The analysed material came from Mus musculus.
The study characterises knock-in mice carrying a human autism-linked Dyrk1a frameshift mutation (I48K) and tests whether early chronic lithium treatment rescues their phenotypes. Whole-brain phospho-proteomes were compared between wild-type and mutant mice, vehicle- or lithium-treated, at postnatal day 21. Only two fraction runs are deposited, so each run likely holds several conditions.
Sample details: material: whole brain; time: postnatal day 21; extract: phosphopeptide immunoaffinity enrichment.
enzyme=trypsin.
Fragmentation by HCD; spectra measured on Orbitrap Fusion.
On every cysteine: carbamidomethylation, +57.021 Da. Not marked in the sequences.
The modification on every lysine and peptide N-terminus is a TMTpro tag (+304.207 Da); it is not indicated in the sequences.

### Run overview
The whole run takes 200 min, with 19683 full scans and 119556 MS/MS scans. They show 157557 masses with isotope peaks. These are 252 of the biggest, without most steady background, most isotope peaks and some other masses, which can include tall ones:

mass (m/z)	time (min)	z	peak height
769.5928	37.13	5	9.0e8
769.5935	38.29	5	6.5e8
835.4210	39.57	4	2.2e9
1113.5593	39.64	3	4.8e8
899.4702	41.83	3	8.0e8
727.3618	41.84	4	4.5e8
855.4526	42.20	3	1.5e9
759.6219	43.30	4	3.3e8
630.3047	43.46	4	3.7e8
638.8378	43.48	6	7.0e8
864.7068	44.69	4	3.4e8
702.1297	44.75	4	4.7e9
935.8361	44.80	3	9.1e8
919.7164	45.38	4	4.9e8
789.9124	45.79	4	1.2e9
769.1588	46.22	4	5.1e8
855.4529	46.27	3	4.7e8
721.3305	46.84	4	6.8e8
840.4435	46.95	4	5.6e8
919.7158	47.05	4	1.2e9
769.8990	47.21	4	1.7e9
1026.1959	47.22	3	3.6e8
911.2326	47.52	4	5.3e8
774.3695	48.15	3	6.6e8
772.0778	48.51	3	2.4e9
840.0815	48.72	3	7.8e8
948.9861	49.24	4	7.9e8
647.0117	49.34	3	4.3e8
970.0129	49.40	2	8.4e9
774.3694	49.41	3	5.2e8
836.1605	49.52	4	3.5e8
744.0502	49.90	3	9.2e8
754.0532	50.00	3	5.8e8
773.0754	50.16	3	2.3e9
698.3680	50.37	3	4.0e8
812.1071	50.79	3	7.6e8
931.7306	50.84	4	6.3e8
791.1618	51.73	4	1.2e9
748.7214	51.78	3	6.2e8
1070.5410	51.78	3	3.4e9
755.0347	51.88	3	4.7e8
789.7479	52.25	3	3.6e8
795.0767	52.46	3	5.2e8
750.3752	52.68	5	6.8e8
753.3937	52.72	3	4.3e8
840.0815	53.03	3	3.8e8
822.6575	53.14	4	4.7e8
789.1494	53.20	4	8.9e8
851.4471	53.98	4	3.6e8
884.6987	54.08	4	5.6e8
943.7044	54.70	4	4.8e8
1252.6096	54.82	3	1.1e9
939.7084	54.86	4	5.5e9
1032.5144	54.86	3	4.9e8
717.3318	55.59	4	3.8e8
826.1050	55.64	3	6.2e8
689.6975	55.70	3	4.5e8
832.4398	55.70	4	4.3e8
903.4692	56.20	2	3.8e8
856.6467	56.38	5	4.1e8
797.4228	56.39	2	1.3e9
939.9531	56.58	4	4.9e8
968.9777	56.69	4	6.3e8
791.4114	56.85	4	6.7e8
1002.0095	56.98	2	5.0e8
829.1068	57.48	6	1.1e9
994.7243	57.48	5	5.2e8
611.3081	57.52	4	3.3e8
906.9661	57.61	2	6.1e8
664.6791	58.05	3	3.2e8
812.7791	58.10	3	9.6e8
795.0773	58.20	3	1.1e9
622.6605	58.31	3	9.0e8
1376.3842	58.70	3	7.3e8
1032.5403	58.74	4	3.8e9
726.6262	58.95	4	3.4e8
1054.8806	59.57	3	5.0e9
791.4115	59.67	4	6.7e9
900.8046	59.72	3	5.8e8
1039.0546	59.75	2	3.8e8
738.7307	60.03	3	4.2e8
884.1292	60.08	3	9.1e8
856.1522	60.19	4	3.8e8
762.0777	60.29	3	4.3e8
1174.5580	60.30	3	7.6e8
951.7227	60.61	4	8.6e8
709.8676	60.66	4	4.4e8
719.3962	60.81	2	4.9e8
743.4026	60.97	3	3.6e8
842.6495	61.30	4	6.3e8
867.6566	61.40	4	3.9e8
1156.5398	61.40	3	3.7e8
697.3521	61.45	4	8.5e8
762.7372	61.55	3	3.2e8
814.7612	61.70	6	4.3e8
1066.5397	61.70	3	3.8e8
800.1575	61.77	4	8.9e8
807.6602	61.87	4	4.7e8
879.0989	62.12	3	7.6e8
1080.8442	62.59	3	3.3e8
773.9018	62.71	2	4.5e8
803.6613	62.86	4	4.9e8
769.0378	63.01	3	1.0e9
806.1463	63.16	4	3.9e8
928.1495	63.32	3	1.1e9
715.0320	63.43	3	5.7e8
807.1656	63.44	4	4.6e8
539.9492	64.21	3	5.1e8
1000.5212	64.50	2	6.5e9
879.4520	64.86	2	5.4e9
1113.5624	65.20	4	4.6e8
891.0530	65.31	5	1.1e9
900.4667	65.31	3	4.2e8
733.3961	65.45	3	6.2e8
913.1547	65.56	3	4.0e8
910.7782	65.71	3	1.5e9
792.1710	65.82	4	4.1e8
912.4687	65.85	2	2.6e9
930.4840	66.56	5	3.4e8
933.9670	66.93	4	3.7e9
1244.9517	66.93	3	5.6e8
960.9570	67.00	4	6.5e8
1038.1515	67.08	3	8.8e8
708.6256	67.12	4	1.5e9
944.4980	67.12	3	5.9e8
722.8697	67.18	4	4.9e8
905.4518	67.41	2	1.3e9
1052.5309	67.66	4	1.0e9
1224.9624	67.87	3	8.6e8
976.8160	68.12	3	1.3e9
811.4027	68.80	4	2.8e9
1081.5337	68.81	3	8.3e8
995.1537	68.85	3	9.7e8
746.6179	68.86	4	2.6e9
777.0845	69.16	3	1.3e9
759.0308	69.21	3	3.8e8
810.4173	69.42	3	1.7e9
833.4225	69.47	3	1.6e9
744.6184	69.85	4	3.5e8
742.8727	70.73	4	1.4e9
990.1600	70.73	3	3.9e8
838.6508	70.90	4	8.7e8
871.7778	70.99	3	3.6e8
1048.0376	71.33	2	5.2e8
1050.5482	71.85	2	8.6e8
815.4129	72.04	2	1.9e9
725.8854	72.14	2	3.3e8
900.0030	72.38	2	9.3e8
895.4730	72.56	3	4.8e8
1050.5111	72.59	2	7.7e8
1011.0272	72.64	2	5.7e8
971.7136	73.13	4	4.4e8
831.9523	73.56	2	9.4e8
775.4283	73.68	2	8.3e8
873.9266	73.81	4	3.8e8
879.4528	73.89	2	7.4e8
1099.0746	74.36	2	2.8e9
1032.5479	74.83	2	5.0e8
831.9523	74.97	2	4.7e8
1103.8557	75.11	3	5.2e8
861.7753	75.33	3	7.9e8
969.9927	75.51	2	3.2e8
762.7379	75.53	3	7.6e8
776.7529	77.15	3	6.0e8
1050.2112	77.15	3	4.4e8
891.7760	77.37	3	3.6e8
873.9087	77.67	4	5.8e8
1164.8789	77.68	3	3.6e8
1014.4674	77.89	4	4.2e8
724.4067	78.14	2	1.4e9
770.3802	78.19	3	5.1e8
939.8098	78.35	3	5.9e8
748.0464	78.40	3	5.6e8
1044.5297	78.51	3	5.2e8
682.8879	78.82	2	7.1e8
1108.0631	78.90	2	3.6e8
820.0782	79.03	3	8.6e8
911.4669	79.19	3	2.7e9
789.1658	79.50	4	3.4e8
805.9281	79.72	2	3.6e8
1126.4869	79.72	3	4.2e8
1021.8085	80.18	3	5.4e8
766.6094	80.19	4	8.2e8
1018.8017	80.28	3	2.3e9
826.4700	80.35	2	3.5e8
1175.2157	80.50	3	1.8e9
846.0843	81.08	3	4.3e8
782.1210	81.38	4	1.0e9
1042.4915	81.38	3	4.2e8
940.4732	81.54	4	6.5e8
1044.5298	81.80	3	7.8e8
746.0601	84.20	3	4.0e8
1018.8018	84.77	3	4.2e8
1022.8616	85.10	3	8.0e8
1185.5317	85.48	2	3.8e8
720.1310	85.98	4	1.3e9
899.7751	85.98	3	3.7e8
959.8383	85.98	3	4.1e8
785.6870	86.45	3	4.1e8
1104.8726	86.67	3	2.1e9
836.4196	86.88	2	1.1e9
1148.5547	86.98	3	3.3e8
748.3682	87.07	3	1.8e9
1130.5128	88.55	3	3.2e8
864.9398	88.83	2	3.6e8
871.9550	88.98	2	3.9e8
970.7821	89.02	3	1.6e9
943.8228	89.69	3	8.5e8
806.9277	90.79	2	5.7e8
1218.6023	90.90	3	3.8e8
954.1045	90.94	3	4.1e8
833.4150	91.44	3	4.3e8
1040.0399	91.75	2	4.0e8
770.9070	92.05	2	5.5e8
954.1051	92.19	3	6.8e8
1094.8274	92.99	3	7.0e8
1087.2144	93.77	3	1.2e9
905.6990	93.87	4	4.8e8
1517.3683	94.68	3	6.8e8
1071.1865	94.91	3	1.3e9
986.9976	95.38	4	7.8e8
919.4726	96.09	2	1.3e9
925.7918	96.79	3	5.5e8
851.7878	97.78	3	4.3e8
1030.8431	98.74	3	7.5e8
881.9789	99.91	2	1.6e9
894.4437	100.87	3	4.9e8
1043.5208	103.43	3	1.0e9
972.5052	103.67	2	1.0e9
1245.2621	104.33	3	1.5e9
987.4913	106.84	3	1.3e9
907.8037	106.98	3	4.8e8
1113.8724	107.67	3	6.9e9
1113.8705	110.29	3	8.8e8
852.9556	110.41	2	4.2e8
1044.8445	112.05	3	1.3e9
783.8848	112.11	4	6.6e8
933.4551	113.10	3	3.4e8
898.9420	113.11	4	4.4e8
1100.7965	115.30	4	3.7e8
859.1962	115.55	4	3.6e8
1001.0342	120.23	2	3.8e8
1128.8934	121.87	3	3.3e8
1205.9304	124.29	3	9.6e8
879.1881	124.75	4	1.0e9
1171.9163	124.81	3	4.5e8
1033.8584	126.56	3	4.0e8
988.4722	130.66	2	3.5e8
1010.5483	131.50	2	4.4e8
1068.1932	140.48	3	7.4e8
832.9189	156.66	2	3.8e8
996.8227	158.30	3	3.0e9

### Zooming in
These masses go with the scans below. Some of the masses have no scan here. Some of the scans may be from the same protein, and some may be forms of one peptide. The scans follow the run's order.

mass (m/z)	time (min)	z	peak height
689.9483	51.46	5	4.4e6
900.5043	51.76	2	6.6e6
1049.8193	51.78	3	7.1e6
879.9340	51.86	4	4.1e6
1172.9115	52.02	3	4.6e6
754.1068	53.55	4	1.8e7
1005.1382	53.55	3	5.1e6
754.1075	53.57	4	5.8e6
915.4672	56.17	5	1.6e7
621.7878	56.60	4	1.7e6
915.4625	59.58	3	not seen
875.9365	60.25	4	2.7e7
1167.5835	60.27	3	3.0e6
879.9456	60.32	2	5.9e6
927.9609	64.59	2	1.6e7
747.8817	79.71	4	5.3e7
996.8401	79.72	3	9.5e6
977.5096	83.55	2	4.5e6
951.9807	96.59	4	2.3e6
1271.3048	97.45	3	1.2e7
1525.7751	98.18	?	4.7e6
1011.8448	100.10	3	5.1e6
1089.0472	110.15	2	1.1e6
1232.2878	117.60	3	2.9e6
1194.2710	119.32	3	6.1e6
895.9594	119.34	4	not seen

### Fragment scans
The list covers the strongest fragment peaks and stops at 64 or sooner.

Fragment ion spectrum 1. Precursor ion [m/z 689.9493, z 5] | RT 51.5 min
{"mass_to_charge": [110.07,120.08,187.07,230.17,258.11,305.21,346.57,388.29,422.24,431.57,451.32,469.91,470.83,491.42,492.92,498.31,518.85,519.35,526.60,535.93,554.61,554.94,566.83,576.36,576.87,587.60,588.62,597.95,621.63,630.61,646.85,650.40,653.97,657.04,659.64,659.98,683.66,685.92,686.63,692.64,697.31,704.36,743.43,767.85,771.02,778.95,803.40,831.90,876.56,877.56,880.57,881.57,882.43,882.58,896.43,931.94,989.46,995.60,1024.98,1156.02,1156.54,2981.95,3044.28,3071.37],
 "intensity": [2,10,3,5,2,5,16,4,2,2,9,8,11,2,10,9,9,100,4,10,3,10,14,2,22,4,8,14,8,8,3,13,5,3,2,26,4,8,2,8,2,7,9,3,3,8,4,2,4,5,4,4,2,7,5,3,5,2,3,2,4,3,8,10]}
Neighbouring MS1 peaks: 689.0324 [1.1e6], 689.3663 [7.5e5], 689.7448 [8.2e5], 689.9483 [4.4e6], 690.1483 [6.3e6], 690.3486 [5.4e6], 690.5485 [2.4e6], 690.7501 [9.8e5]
Fragment assignments:
- 451.32: y1
- 470.83: y3^2
- 519.35: y4^2
- 346.57: y4^3
- 576.87: y5^2
- 650.40: y6^2
- 685.92: y7^2
- 743.43: y8^2
- 778.95: y9^2
- 995.60: b3
- 498.31: b3^2
- 566.83: b4^2
- 646.85: b5^2
- 431.57: b5^3
- 704.36: b6^2
- 469.91: b6^3
- 587.60: b9^3
- 630.61: b10^3
- 692.64: b12^3
- 803.40: b8-H3PO4^2
- 831.90: b9-H3PO4^2
- 896.43: b10-H3PO4^2
- 931.94: b11-H3PO4^2
- 989.46: b12-H3PO4^2
- 1024.98: b13-H3PO4^2
- 1156.02: b15-H3PO4^2
- 187.07: internal EG
- 258.11: internal GEA
- 110.07: imm(H)
- 120.08: imm(F)
- 305.21: whole tag
Rank 1: EKEHCDS(ph)EGEADAFDPGKK, 99%

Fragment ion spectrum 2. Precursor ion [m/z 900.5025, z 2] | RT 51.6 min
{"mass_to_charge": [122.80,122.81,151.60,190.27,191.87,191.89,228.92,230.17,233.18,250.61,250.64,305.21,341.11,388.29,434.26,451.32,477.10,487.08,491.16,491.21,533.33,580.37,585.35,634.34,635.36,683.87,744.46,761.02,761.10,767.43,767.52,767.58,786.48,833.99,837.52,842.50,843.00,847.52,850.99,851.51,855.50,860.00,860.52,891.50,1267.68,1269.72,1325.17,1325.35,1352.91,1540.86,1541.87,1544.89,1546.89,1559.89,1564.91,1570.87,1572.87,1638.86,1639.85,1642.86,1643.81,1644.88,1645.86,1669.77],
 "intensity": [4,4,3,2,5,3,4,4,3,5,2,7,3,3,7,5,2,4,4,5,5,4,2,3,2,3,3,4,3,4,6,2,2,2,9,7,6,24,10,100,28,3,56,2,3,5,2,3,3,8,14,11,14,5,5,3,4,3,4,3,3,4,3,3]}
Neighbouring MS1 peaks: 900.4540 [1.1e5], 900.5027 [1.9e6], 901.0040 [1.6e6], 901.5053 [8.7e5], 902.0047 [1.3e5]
Fragment assignments:
- 451.32: y1
- 580.37: y2
- 847.52: y5
- 1267.68: y8
- 634.34: y8^2
- 683.87: y9^2
- 434.26: b1
- 533.33: b2
- 786.48: b4
- 585.35: y8-H3PO4^2
- 855.50: b5-H3PO4
- 851.51: prec-H3PO4^2
- 891.50: prec-H2O^2
- 305.21: whole tag
Rank 1: EVPRS(ph)PGIEK, 99%

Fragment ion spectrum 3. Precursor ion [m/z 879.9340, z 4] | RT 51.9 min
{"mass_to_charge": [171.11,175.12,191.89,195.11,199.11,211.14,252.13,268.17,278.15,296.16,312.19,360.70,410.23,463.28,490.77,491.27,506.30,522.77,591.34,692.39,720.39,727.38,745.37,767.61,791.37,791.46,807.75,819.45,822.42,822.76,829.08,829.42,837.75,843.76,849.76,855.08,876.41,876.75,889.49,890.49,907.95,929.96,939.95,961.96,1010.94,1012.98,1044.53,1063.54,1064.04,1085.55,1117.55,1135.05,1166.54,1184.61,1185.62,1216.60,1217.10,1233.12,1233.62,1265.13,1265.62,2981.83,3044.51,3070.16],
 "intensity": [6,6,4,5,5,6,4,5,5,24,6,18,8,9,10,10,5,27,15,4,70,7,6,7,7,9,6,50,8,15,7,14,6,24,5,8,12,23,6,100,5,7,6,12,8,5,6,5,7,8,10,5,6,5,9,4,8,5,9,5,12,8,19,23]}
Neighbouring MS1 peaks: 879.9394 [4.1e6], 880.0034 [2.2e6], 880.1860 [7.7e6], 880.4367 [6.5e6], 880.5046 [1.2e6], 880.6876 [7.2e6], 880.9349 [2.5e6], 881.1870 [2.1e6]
Fragment assignments:
- 175.12: y1
- 791.37: y7
- 1044.53: y9
- 522.77: y9^2
- 1010.94: y18^2
- 1166.54: y21^2
- 876.41: y24^3
- 463.28: b2
- 591.34: b3
- 720.39: b4
- 819.45: b5
- 890.49: b6
- 727.38: y7-CH4SO
- 490.77: y9-CH4SO^2
- 961.96: y18-H3PO4^2
- 1117.55: y21-H3PO4^2
- 1216.60: y23-H3PO4^2
- 1265.13: y24-H3PO4^2
- 692.39: a4
- 791.46: a5
- 171.11: internal VA
- 195.11: internal PP
- 199.11: internal PT
- 211.14: internal PL
- 268.17: internal VAP
- 278.15: internal PPT-H2O
- 296.16: internal PPT
- 312.19: internal TPL
- 506.30: internal PPTPL
- 491.27: y9-CH4SO^2 iso1
- 876.75: y24^3 iso1
- 1217.10: y23-H3PO4^2 iso1
- 1265.62: y24-H3PO4^2 iso1
Rank 1: GTQEVAPPTPLTPTSHTANTS(ph)PRPVSGM(ox)ER, 65%; alternatively GTQEVAPPTPLTPTS(ph)HTANTSPRPVSGM(ox)ER, 10%; alternatively GTQEVAPPTPLTPT(ph)SHTANTSPRPVSGM(ox)ER, 5%; alternatively GTQEVAPPTPLTPTSHT(ph)ANTSPRPVSGM(ox)ER, 5%
Same sequence; the site is what is uncertain.

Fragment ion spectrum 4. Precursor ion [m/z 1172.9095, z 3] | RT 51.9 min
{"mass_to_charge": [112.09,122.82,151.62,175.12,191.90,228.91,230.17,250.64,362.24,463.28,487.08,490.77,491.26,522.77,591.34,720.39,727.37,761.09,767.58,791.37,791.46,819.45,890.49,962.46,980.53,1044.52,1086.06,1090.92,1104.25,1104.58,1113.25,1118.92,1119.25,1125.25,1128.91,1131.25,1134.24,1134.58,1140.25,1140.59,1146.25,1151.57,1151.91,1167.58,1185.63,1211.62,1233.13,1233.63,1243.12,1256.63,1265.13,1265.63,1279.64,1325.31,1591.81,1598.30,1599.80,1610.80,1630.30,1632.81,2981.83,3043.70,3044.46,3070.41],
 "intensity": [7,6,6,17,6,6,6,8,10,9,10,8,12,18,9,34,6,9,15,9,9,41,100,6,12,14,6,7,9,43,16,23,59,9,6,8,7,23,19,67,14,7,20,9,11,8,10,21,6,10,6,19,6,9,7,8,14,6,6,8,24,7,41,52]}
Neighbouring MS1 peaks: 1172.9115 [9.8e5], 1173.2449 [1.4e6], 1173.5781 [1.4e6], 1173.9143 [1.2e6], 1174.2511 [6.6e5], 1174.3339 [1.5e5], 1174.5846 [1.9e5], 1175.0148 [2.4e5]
Fragment assignments:
- 175.12: y1
- 791.37: y7
- 1044.52: y9
- 522.77: y9^2
- 362.24: b1
- 463.28: b2
- 591.34: b3
- 720.39: b4
- 819.45: b5
- 890.49: b6
- 1185.63: b9
- 727.37: y7-CH4SO
- 980.53: y9-CH4SO
- 490.77: y9-CH4SO^2
- 1265.13: y24-H3PO4^2
- 791.46: a5
- 1140.25: prec-H3PO4^3
- 1151.57: prec-CH4SO^3
- 112.09: imm(R-NH3)
- 1140.59: prec-H3PO4^3 iso1
- 1151.91: prec-CH4SO^3 iso1
Rank 1: GTQEVAPPTPLTPTSHTANTS(ph)PRPVSGM(ox)ER, 70%; alternatively GTQEVAPPTPLT(ph)PTSHTANTSPRPVSGM(ox)ER, 5%
Same sequence; the site is what is uncertain.

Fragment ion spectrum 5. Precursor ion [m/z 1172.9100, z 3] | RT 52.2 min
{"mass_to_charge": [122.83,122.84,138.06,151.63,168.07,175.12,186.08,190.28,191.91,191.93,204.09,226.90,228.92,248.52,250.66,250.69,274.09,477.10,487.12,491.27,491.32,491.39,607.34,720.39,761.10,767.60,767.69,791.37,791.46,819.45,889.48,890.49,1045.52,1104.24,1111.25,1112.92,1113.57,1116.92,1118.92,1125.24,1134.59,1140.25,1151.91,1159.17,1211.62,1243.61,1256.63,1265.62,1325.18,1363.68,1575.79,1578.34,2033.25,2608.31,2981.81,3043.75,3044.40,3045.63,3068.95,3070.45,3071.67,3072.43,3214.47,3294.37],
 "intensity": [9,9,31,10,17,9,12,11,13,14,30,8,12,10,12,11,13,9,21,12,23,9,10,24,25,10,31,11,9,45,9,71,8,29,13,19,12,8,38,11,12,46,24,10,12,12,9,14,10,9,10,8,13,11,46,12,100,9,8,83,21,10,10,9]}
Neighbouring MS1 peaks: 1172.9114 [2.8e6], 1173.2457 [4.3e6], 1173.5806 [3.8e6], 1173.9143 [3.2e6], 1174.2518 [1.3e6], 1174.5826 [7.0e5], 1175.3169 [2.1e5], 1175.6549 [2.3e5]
Fragment assignments:
- 175.12: y1
- 791.37: y7
- 720.39: b4
- 819.45: b5
- 890.49: b6
- 1265.62: b9
- 1363.68: b23^2
- 791.46: a5
- 1140.25: prec-H3PO4^3
Rank 1: GTQEVAPPT(ph)PLTPTSHTANTSPRPVSGM(ox)ER, 45%; alternatively GTQEVAPPTPLTPTSHTANTS(ph)PRPVSGM(ox)ER, 5%
Same sequence; the site is what is uncertain.

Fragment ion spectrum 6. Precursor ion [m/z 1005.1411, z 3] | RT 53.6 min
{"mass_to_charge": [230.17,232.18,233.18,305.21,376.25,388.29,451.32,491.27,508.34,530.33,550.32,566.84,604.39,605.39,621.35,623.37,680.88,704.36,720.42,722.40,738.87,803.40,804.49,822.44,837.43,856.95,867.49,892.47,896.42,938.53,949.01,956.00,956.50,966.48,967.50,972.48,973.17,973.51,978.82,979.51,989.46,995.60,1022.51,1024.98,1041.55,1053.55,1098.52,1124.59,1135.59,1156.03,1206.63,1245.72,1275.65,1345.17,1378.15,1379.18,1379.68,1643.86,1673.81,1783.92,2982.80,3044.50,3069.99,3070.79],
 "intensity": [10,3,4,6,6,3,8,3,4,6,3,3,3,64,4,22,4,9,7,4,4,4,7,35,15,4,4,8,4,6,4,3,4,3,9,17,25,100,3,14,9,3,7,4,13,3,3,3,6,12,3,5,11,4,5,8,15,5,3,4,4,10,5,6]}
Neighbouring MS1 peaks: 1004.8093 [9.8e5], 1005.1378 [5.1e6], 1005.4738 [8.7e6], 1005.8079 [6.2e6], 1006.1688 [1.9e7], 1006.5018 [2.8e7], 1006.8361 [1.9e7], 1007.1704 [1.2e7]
Relative to scan 1, the neutral mass is about 432.31 Da lighter. Recurring here: scan 1's b3, b4^2, b6^2 and y1.
Fragment assignments:
- 451.32: y1
- 508.34: y2
- 605.39: y3
- 720.42: y4
- 867.49: y5
- 938.53: y6
- 1053.55: y7
- 1124.59: y8
- 995.60: b3
- 566.84: b4^2
- 704.36: b6^2
- 738.87: b7-H3PO4^2
- 803.40: b8-H3PO4^2
- 896.42: b10-H3PO4^2
- 989.46: b12-H3PO4^2
- 1024.98: b13-H3PO4^2
- 1098.52: b14-H3PO4^2
- 1156.03: b15-H3PO4^2
- 972.48: prec-H3PO4^3
- 305.21: whole tag
Rank 1: EKEHCDS(ph)EGEADAFDPGK, 99%

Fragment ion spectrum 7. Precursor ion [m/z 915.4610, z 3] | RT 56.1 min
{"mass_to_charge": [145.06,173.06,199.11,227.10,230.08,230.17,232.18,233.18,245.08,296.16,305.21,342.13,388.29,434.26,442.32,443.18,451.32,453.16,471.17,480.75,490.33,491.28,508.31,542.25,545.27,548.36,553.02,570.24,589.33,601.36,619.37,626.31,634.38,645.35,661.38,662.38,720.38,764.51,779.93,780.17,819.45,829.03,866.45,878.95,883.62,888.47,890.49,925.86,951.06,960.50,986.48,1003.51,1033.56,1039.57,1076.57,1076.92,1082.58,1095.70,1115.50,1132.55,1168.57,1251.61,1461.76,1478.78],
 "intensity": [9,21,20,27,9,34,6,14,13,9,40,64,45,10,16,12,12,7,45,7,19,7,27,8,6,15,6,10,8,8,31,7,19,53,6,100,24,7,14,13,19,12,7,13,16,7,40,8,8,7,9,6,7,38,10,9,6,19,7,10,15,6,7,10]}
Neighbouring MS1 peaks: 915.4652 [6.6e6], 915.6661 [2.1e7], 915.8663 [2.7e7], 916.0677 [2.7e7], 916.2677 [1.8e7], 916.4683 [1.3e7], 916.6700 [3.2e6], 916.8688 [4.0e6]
Fragment assignments:
- 1168.57: y11
- 720.38: b4
- 819.45: b5
- 890.49: b6
- 1251.61: y12-H3PO4
- 626.31: y12-H3PO4^2
- 1461.76: y14-H3PO4
- 878.95: y17-H3PO4^2
- 1132.55: y21-H2O^2
- 305.21: whole tag
Rank 1: GTQEVAPPTPLT(ph)PTSHTANTSPR, 45%

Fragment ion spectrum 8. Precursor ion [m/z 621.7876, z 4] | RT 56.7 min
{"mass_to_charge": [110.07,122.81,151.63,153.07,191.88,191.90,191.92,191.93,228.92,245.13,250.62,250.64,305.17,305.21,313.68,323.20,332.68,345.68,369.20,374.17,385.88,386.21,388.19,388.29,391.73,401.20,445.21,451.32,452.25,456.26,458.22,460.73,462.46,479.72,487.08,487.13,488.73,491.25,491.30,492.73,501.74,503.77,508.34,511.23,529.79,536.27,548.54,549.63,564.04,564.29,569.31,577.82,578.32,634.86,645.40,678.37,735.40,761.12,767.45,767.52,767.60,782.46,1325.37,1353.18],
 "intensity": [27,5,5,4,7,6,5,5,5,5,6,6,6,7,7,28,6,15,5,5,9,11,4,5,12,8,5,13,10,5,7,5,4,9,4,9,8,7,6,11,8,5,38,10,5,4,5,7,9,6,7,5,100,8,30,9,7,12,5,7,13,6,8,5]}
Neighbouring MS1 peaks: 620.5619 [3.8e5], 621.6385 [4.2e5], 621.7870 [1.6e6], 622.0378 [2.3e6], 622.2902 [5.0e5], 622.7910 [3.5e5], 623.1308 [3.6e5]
Fragment assignments:
- 451.32: y1
- 508.34: y2
- 645.40: y3
- 323.20: y3^2
- 782.46: y4
- 391.73: y4^2
- 456.26: y5^2
- 529.79: y6^2
- 578.32: y7^2
- 385.88: y7^3
- 634.86: y8^2
- 678.37: y9^2
- 735.40: y10^2
- 452.25: b1
- 569.31: y7-H2O^2
- 245.13: internal PF
- 374.17: internal PFE
- 511.23: internal PFEH
- 110.07: imm(H)
- 305.21: whole tag
- 386.21: y7^3 iso1
Rank 1: M(ox)S(ph)TS(ph)QNSIPFEHHGK, 40%; alternatively M(ox)S(ph)T(ph)SQNSIPFEHHGK, 35%; alternatively M(ox)ST(ph)S(ph)QNSIPFEHHGK, 20%
Same sequence; the site is what is uncertain.

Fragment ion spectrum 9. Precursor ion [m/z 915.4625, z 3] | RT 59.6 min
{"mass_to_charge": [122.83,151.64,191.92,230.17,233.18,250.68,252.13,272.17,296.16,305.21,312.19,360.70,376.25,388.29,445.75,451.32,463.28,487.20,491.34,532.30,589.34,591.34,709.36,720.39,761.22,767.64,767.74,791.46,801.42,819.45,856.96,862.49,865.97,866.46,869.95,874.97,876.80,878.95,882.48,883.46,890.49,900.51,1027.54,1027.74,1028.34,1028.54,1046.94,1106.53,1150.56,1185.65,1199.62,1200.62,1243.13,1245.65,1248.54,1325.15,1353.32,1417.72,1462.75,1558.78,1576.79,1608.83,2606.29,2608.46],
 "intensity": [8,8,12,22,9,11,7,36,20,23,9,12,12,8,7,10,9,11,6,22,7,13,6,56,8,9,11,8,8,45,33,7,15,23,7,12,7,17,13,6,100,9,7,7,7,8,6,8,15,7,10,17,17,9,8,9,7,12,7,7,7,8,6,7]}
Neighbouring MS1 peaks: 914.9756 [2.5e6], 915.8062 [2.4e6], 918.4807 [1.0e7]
Fragment assignments:
- 272.17: y2
- 1248.54: y11
- 463.28: b2
- 591.34: b3
- 720.39: b4
- 819.45: b5
- 890.49: b6
- 1185.65: b9
- 1150.56: y11-H3PO4
- 878.95: y17-H3PO4^2
- 791.46: a5
- 862.49: a6
- 296.16: internal PPT
- 312.19: internal TPL
- 305.21: whole tag
Rank 1: GTQEVAPPTPLTPTSHTANTS(ph)PR, 50%; alternatively GTQEVAPPTPLTPTS(ph)HTANTSPR, 20%; alternatively GTQEVAPPTPLTPTSHT(ph)ANTSPR, 5%; alternatively GTQEVAPPTPLTPT(ph)SHTANTSPR, 5%
Same sequence; the site is what is uncertain.

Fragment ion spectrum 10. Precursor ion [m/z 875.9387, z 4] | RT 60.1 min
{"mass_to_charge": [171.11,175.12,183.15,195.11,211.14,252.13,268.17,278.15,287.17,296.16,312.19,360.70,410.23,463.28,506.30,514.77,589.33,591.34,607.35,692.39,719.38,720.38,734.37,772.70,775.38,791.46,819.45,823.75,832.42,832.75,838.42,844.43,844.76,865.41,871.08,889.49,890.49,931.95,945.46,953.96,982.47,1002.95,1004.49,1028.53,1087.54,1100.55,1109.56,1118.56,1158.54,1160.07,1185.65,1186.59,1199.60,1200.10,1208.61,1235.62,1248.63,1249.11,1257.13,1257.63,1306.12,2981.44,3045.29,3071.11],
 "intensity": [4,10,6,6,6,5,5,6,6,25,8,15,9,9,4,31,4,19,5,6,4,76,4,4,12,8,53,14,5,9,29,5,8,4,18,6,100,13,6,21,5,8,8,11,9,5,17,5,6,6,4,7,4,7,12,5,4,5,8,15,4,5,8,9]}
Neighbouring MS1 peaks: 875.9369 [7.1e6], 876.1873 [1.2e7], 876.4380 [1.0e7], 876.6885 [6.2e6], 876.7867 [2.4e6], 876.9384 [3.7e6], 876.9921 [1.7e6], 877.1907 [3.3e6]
Fragment assignments:
- 175.12: y1
- 775.38: y7
- 1028.53: y9
- 514.77: y9^2
- 1002.95: y18^2
- 1158.54: y21^2
- 772.70: y21^3
- 1306.12: y24^2
- 871.08: y24^3
- 463.28: b2
- 591.34: b3
- 720.38: b4
- 819.45: b5
- 890.49: b6
- 1185.65: b9
- 953.96: y18-H3PO4^2
- 1004.49: y19-H3PO4^2
- 1208.61: y23-H3PO4^2
- 1257.13: y24-H3PO4^2
- 692.39: a4
- 791.46: a5
- 171.11: internal VA
- 183.15: internal PL-CO
- 195.11: internal PP
- 211.14: internal PL
- 268.17: internal VAP
- 278.15: internal PPT-H2O
- 296.16: internal PPT
- 312.19: internal TPL
- 506.30: internal PPTPL
- 607.35: internal PPTPLT
- 1257.63: y24-H3PO4^2 iso1
Rank 1: GTQEVAPPTPLTPTSHTANTS(ph)PRPVSGMER, 50%; alternatively GTQEVAPPTPLTPTS(ph)HTANTSPRPVSGMER, 20%; alternatively GTQEVAPPTPLTPT(ph)SHTANTSPRPVSGMER, 10%; alternatively GTQEVAPPTPLTPTSHT(ph)ANTSPRPVSGMER, 10%
Same sequence; the site is what is uncertain.

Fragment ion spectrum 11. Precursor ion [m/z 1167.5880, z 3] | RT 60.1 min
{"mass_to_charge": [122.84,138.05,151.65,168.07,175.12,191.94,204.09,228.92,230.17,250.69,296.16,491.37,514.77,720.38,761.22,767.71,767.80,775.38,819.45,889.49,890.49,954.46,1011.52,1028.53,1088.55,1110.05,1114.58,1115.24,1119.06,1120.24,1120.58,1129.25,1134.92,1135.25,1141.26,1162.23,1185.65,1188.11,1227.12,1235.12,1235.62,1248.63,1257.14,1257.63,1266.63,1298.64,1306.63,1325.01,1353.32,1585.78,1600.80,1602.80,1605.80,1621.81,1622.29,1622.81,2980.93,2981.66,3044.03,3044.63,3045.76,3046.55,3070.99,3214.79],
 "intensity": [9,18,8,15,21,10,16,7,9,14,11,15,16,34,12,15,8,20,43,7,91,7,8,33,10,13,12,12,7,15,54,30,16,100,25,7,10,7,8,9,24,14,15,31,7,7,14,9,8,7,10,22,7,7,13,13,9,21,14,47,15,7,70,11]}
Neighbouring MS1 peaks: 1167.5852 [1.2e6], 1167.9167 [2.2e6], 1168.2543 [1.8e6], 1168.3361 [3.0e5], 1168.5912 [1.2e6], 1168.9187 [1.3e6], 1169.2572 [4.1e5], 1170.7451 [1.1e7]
Fragment assignments:
- 175.12: y1
- 775.38: y7
- 1028.53: y9
- 514.77: y9^2
- 720.38: b4
- 819.45: b5
- 890.49: b6
- 1185.65: b9
- 1257.14: y24-H3PO4^2
- 1188.11: b21-H3PO4^2
- 1134.92: prec-H3PO4^3
- 296.16: internal PPT
- 1257.63: y24-H3PO4^2 iso1
Rank 1: GTQEVAPPTPLTPTSHTANTS(ph)PRPVSGMER, 80%

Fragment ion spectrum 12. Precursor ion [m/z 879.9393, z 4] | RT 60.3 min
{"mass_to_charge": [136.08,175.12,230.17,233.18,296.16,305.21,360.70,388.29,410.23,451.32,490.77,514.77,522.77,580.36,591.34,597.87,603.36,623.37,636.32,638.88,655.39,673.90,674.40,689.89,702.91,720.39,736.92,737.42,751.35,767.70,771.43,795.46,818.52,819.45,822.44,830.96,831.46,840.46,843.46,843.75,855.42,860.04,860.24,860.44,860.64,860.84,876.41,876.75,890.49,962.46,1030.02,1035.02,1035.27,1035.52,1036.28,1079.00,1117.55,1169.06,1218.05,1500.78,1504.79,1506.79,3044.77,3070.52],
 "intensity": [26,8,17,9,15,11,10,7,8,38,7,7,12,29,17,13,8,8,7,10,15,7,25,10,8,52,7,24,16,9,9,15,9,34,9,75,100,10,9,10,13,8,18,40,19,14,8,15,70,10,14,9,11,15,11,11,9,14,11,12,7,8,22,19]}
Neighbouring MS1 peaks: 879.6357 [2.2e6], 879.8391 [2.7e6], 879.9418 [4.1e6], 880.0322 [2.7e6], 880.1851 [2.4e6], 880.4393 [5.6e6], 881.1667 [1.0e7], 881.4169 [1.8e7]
Fragment assignments:
- 175.12: y1
- 522.77: y9^2
- 876.41: y24^3
- 591.34: b3
- 720.39: b4
- 819.45: b5
- 890.49: b6
- 490.77: y9-CH4SO^2
- 1117.55: y21-H3PO4^2
- 305.21: whole tag
- 876.75: y24^3 iso1
Rank 1: GTQEVAPPTPLTPTSHTANTS(ph)PRPVSGM(ox)ER, 25%; alternatively GTQEVAPPTPLT(ph)PTSHTANTSPRPVSGM(ox)ER, 15%; alternatively GTQEVAPPTPLTPTS(ph)HTANTSPRPVSGM(ox)ER, 5%
Same sequence; the site is what is uncertain.

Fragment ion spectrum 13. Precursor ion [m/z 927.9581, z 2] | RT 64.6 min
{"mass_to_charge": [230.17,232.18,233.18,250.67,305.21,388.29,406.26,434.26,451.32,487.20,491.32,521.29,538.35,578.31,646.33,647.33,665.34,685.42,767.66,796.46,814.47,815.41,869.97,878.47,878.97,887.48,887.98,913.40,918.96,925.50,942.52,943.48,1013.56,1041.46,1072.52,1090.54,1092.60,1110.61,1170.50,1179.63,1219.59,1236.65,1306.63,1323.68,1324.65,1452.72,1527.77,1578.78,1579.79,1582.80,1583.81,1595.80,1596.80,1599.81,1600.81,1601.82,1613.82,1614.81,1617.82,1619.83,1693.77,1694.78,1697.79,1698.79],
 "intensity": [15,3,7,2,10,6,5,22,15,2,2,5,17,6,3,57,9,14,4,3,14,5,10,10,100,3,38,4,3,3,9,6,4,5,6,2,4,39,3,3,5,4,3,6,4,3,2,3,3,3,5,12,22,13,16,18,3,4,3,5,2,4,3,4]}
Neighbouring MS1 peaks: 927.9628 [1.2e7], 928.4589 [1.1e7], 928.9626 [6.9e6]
Fragment assignments:
- 451.32: y1
- 538.35: y2
- 685.42: y3
- 814.47: y4
- 942.52: y5
- 1013.56: y6
- 1110.61: y7
- 434.26: b1
- 521.29: b2
- 578.31: b3
- 913.40: b6
- 1041.46: b7
- 1170.50: b8
- 796.46: y4-H2O
- 925.50: y5-NH3
- 1092.60: y7-H2O
- 1179.63: y8-H3PO4
- 1236.65: y9-H3PO4
- 1323.68: y10-H3PO4
- 647.33: b4-H3PO4
- 943.48: b7-H3PO4
- 1072.52: b8-H3PO4
- 1219.59: b9-H3PO4
- 1306.63: b10-H3PO4
- 406.26: a1
- 878.97: prec-H3PO4^2
- 918.96: prec-H2O^2
- 305.21: whole tag
Rank 1: ESGS(ph)PAQEFSK, 99%

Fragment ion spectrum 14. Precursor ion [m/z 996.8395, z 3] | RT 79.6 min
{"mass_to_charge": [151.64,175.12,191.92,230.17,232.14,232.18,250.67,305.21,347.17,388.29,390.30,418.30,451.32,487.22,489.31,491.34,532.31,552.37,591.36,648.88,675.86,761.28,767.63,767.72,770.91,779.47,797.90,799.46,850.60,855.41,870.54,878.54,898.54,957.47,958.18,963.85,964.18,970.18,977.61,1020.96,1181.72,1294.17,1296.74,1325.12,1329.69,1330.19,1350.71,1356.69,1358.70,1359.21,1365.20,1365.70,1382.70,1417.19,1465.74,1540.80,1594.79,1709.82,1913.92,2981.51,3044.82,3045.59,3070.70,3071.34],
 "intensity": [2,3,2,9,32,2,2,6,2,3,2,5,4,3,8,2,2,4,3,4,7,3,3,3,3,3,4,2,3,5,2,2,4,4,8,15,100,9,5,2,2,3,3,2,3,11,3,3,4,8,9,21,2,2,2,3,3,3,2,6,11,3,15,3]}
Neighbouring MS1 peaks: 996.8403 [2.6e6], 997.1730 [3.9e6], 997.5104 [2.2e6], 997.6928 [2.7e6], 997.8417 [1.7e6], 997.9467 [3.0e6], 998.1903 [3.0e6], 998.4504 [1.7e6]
Fragment assignments:
- 175.12: y1
- 232.14: y2
- 347.17: y3
- 779.47: y4
- 878.54: y5
- 977.61: y6
- 489.31: y6^2
- 1350.71: y9
- 675.86: y9^2
- 1465.74: y10
- 1594.79: y11
- 797.90: y11^2
- 1709.82: y12
- 855.41: y12^2
- 418.30: b1
- 850.60: b2
- 1020.96: y15-H3PO4^2
- 1181.72: b5-H3PO4
- 591.36: b5-H3PO4^2
- 1296.74: b6-H3PO4
- 648.88: b6-H3PO4^2
- 1540.80: b8-H3PO4
- 770.91: b8-H3PO4^2
- 1913.92: b11-H3PO4
- 957.47: b11-H3PO4^2
- 1330.19: b15-H3PO4^2
- 390.30: a1
- 964.18: prec-H3PO4^3
- 305.21: whole tag
Rank 1: LKFS(ph)DDEDEEDVVKDGR, 99%

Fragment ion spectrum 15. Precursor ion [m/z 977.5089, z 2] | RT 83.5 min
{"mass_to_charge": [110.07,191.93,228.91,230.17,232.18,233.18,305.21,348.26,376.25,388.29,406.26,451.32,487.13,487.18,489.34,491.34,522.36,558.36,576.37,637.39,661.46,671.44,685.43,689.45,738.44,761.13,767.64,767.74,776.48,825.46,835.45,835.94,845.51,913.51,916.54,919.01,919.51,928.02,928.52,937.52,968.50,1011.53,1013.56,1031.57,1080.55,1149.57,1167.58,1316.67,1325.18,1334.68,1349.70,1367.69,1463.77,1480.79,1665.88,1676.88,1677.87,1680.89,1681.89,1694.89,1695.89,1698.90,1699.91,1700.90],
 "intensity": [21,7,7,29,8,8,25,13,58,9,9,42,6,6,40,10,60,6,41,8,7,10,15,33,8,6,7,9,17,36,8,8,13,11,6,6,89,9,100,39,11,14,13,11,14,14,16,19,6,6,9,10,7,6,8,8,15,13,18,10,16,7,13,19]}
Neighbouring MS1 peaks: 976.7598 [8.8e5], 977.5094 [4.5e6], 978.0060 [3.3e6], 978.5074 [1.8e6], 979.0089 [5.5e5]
Fragment assignments:
- 451.32: y1
- 522.36: y2
- 637.39: y3
- 738.44: y4
- 825.46: y5
- 1011.53: y7
- 376.25: b1
- 489.34: b2
- 576.37: b3
- 689.45: b4
- 776.48: b5
- 1080.55: y8-H3PO4
- 1167.58: y9-H3PO4
- 1367.69: y11-H3PO4
- 1480.79: y12-H3PO4
- 558.36: b3-H2O
- 671.44: b4-H2O
- 845.51: b6-H3PO4
- 916.54: b7-H3PO4
- 1031.57: b8-H3PO4
- 1334.68: b11-H3PO4
- 348.26: a1
- 661.46: a4
- 928.52: prec-H3PO4^2
- 968.50: prec-H2O^2
- 305.21: whole tag
Rank 1: ALSLSS(ph)ADSTDAK, 99%

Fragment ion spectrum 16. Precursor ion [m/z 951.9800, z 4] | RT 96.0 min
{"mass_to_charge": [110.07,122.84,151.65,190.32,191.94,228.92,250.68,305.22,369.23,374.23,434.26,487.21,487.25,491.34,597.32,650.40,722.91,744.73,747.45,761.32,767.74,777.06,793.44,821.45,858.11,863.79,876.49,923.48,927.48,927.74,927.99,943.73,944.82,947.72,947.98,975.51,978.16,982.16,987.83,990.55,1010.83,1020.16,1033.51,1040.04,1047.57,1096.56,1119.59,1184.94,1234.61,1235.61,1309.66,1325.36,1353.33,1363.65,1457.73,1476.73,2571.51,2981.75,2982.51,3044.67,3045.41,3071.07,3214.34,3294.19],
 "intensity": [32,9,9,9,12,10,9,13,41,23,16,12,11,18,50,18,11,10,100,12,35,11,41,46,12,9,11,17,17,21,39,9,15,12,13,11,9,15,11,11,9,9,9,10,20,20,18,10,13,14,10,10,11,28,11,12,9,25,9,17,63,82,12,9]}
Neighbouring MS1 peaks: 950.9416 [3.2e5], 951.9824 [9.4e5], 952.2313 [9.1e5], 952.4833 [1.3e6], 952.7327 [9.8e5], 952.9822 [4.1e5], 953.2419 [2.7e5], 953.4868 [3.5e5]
Fragment assignments:
- 369.23: y3
- 650.40: y6
- 747.45: y7
- 374.23: y7^2
- 876.49: y8
- 1119.59: y10
- 1234.61: y11
- 1363.65: y12
- 1476.73: y13
- 1033.51: y18^2
- 434.26: b1
- 597.32: b2
- 793.44: b4
- 722.91: b10^2
- 975.51: b14^2
- 1096.56: b16^2
- 777.06: b17^3
- 1020.16: b23^3
- 1457.73: y26-H3PO4^2
- 821.45: b12-H3PO4^2
- 990.55: b15-H3PO4^2
- 1047.57: b16-H3PO4^2
- 927.48: prec-H3PO4^4
- 947.72: prec-NH3^4
- 110.07: imm(H)
- 305.22: whole tag
- 927.74: prec-H3PO4^4 iso1
- 927.99: prec-H3PO4^4 iso2
- 947.98: prec-NH3^4 iso1
- 1235.61: y11 iso1
Rank 1: EYPVPSLPTRQS(ph)PLQNHLEDNEEPPALPPR, 85%; alternatively EYPVPS(ph)LPTRQSPLQNHLEDNEEPPALPPR, 15%
Same sequence; the site is what is uncertain.

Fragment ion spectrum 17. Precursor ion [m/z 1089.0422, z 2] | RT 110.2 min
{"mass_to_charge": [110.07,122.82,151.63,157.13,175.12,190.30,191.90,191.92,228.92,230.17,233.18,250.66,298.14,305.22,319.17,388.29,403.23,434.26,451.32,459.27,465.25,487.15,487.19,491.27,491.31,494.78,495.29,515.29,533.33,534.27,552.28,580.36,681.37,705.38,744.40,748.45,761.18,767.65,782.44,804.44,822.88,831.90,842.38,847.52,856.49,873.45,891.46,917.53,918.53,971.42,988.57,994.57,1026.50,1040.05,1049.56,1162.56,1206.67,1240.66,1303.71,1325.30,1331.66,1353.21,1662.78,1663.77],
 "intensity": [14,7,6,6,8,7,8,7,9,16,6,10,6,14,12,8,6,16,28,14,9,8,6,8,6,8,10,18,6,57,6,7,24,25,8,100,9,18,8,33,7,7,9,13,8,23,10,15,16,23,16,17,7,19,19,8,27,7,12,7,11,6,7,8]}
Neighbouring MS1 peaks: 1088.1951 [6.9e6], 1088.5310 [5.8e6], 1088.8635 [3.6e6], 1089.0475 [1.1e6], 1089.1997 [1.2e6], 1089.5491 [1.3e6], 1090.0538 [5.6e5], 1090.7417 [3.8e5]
Fragment assignments:
- 451.32: y1
- 580.36: y2
- 748.45: y4
- 847.52: y5
- 1206.67: y8
- 465.25: b1
- 842.38: b4
- 971.42: b5
- 534.27: b2-H3PO4
- 744.40: b4-H3PO4
- 873.45: b5-H3PO4
- 1331.66: b9-H3PO4
- 1040.05: prec-H3PO4^2
- 298.14: internal PAE
- 305.22: whole tag
Rank 1: CS(ph)PLEPDFVPAEK, 99%

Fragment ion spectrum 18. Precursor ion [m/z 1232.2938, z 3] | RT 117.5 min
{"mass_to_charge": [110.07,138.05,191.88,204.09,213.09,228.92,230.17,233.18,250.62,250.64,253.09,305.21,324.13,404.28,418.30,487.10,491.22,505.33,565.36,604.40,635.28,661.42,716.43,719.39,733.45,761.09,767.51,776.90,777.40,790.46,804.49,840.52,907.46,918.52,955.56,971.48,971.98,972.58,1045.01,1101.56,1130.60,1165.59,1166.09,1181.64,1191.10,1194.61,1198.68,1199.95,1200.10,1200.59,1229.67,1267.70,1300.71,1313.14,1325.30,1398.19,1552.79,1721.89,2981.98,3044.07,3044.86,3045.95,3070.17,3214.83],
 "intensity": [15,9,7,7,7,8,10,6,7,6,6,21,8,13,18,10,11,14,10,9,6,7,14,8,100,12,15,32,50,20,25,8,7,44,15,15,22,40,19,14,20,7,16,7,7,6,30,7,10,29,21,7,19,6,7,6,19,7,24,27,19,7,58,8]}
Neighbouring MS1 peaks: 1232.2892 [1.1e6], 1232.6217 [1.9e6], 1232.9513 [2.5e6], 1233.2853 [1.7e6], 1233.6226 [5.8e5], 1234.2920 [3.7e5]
Fragment assignments:
- 565.36: y2
- 733.45: y4
- 804.49: y5
- 972.58: y7
- 1198.68: y9
- 418.30: b1
- 505.33: b2
- 604.40: b3
- 661.42: b4
- 790.46: b5
- 918.52: b6
- 1130.60: b8
- 1229.67: b9
- 1300.71: b10
- 719.39: b11^2
- 1552.79: b12
- 776.90: b12^2
- 971.48: b15^2
- 1045.01: b16^2
- 1101.56: b17^2
- 1165.59: b18^2
- 716.43: y4-NH3
- 955.56: y7-NH3
- 1181.64: y9-NH3
- 1267.70: y10-H3PO4
- 1200.10: b19-H3PO4^2
- 1313.14: b21-H3PO4^2
- 213.09: internal PD
- 253.09: internal HD
- 324.13: internal AHD
- 635.28: internal PDVAHD
- 840.52: internal PAAPAK
- 110.07: imm(H)
- 305.21: whole tag
- 777.40: b12^2 iso1
- 971.98: b15^2 iso1
- 1166.09: b18^2 iso1
Rank 1: LSVGEQPDVAHDPYEFLQS(ph)PEPAAPAKN, 90%

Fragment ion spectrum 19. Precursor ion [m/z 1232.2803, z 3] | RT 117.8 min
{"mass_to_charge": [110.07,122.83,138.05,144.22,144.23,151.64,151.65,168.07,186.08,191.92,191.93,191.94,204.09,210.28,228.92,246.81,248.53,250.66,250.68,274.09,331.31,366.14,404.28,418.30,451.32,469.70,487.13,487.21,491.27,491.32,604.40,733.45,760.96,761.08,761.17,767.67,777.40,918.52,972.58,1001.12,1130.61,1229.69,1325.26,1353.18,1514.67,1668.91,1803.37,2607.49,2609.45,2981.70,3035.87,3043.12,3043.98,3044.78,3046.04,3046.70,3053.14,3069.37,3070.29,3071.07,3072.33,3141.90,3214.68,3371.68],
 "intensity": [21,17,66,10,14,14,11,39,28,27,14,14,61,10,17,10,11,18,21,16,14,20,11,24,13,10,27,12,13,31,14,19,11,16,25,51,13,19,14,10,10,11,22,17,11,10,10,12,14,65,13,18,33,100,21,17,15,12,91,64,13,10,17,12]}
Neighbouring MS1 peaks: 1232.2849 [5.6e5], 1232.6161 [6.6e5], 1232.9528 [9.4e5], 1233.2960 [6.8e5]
Same precursor as scan 18 and at about the same time. The peaks in common include scan 18's b1, b3, b6, b8, b9, y4 and y7.
Fragment assignments:
- 733.45: y4
- 972.58: y7
- 418.30: b1
- 604.40: b3
- 918.52: b6
- 1130.61: b8
- 1229.69: b9
- 110.07: imm(H)
Rank 1: LSVGEQPDVAHDPYEFLQS(ph)PEPAAPAKN, 50%; alternatively LSVGEQPDVAHDPY(ph)EFLQSPEPAAPAKN, 40%
Same sequence; the site is what is uncertain.

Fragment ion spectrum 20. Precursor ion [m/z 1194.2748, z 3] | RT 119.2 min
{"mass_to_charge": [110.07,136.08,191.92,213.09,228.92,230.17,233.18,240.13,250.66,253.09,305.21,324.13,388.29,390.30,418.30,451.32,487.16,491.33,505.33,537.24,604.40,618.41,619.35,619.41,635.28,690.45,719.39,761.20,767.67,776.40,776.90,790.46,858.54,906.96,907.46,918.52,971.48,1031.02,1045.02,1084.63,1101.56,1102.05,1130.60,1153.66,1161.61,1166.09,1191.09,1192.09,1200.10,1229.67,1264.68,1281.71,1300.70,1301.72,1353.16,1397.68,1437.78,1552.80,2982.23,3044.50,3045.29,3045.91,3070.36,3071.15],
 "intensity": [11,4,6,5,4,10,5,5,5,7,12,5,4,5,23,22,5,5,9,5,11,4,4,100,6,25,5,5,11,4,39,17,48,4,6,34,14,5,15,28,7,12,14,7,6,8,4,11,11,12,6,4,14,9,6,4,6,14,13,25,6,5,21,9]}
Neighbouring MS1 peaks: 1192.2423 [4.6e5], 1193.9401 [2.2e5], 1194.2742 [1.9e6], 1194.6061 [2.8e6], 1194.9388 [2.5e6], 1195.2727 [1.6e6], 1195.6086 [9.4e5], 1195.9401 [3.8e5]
Compared with scan 18, the neutral mass is about 114.06 Da lighter. The peaks in common include that scan's b9, b10, b11^2, b12, b12^2, b15^2, b16^2 and b17^2. Moved by the same mass: scan 18's y4 to 619.41 (y3 here), y7 to 858.54 (y6 here), y9 to 1084.63 (y8 here).
Fragment assignments:
- 451.32: y1
- 619.41: y3
- 690.45: y4
- 858.54: y6
- 1084.63: y8
- 418.30: b1
- 505.33: b2
- 604.40: b3
- 790.46: b5
- 918.52: b6
- 1130.60: b8
- 1229.67: b9
- 1300.70: b10
- 1437.78: b11
- 719.39: b11^2
- 1552.80: b12
- 776.90: b12^2
- 906.96: b14^2
- 971.48: b15^2
- 1045.02: b16^2
- 1101.56: b17^2
- 1153.66: y9-H3PO4
- 1281.71: y10-H3PO4
- 1200.10: b19-H3PO4^2
- 390.30: a1
- 1161.61: prec-H3PO4^3
- 213.09: internal PD
- 240.13: internal PAA
- 253.09: internal HD
- 324.13: internal AHD
- 537.24: internal PYEF
- 635.28: internal PDVAHD
- 110.07: imm(H)
- 136.08: imm(Y)
- 305.21: whole tag
- 907.46: b14^2 iso1
- 1102.05: b17^2 iso1
Rank 1: LSVGEQPDVAHDPYEFLQS(ph)PEPAAPAK, 99%

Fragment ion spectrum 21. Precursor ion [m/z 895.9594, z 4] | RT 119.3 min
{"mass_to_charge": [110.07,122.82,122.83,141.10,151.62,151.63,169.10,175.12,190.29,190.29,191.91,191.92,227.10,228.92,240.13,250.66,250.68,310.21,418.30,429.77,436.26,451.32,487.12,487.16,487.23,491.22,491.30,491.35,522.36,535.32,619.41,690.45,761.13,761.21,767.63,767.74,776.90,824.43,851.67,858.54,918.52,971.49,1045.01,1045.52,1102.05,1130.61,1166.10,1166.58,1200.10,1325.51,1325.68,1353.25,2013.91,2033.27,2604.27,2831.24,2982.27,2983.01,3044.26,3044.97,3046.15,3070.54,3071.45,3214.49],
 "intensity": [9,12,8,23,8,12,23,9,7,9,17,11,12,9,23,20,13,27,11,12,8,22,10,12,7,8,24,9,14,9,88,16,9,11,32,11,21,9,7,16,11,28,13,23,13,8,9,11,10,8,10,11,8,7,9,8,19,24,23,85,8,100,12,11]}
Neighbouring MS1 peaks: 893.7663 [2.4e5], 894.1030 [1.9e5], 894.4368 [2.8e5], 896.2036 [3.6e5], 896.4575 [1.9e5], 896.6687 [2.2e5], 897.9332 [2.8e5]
Same neutral mass as scan 20, at another charge and at about the same time. Shared peaks include scan 20's b8, b12^2, b15^2, b16^2, y1, y3, y4 and y6.
Fragment assignments:
- 451.32: y1
- 522.36: y2
- 619.41: y3
- 310.21: y3^2
- 690.45: y4
- 858.54: y6
- 429.77: y6^2
- 418.30: b1
- 918.52: b6
- 1130.61: b8
- 776.90: b12^2
- 971.49: b15^2
- 1045.01: b16^2
- 1200.10: b19-H3PO4^2
- 240.13: internal PAA
- 110.07: imm(H)
- 1045.52: b16^2 iso1
Rank 1: LSVGEQPDVAHDPYEFLQS(ph)PEPAAPAK, 90%

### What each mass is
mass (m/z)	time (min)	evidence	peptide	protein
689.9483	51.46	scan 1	EKEHCDS(ph)EGEADAFDPGKK	Brd9
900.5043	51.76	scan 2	EVPRS(ph)PGIEK	Prrc2b
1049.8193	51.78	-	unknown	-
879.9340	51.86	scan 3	GTQEVAPPTPLTPTSHTANTS(ph)PRPVSGM(ox)ER (site uncertain)	Csnk1d (or a close relative)
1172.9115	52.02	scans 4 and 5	GTQEVAPPTPLTPTSHTANTS(ph)PRPVSGM(ox)ER (uncertain)	Csnk1d (or a close relative), if the peptide is right
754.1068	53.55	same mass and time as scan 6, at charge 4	EKEHCDS(ph)EGEADAFDPGK	Brd9
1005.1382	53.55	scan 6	EKEHCDS(ph)EGEADAFDPGK	Brd9
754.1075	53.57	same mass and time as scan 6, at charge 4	EKEHCDS(ph)EGEADAFDPGK	Brd9
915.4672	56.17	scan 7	GTQEVAPPTPLT(ph)PTSHTANTSPR (only a guess)	Csnk1d (or a close relative), if the peptide is right
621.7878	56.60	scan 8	M(ox)S(ph)TS(ph)QNSIPFEHHGK (site uncertain)	Csnk1d
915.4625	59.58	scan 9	GTQEVAPPTPLTPTSHTANTS(ph)PR (site uncertain)	Csnk1d (or a close relative)
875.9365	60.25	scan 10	GTQEVAPPTPLTPTSHTANTS(ph)PRPVSGMER (site uncertain)	Csnk1d (or a close relative)
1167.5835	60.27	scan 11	GTQEVAPPTPLTPTSHTANTS(ph)PRPVSGMER (uncertain)	Csnk1d (or a close relative), if the peptide is right
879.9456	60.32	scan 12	GTQEVAPPTPLTPTSHTANTS(ph)PRPVSGM(ox)ER (only a guess)	Csnk1d (or a close relative), if the peptide is right
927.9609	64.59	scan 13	ESGS(ph)PAQEFSK	Prrc2b
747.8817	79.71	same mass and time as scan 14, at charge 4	LKFS(ph)DDEDEEDVVKDGR	Prrc2b
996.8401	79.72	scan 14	LKFS(ph)DDEDEEDVVKDGR	Prrc2b
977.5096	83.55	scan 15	ALSLSS(ph)ADSTDAK	Prrc2b
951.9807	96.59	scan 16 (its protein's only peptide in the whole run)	EYPVPSLPTRQS(ph)PLQNHLEDNEEPPALPPR (site uncertain)	Hcls1 (rests on one peptide)
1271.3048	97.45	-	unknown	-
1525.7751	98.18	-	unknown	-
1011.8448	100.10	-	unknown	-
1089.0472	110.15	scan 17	CS(ph)PLEPDFVPAEK	Prrc2b
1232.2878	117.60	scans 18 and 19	LSVGEQPDVAHDPYEFLQS(ph)PEPAAPAKN	Brd9
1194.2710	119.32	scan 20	LSVGEQPDVAHDPYEFLQS(ph)PEPAAPAK	Brd9
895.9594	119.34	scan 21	LSVGEQPDVAHDPYEFLQS(ph)PEPAAPAK	Brd9

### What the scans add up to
- Scans 1, 6, 18, 19, 20 and 21: 4 peptides of Bromodomain-containing protein 9 (Brd9, Q3UQU0). These scans cover residues 97-115 and 569-596 of its 596 residues.
- Scans 2, 13, 14, 15 and 17: 5 peptides of Proline-rich coiled-coil 2B (Prrc2b, F8WHT3). These scans cover residues 384-400, 413-425, 551-560, 618-628 and 869-881 of its 2230 residues.
- Scans 3, 8, 9 and 10: 3 peptides of Isoform 2 of Casein kinase I isoform delta (Csnk1d, Q9DC28-2). These scans cover residues 336-365 and 395-409 of its 409 residues. 2 of the peptides could also come from a close relative. Scans 4, 5, 7, 11 and 12 may belong here too.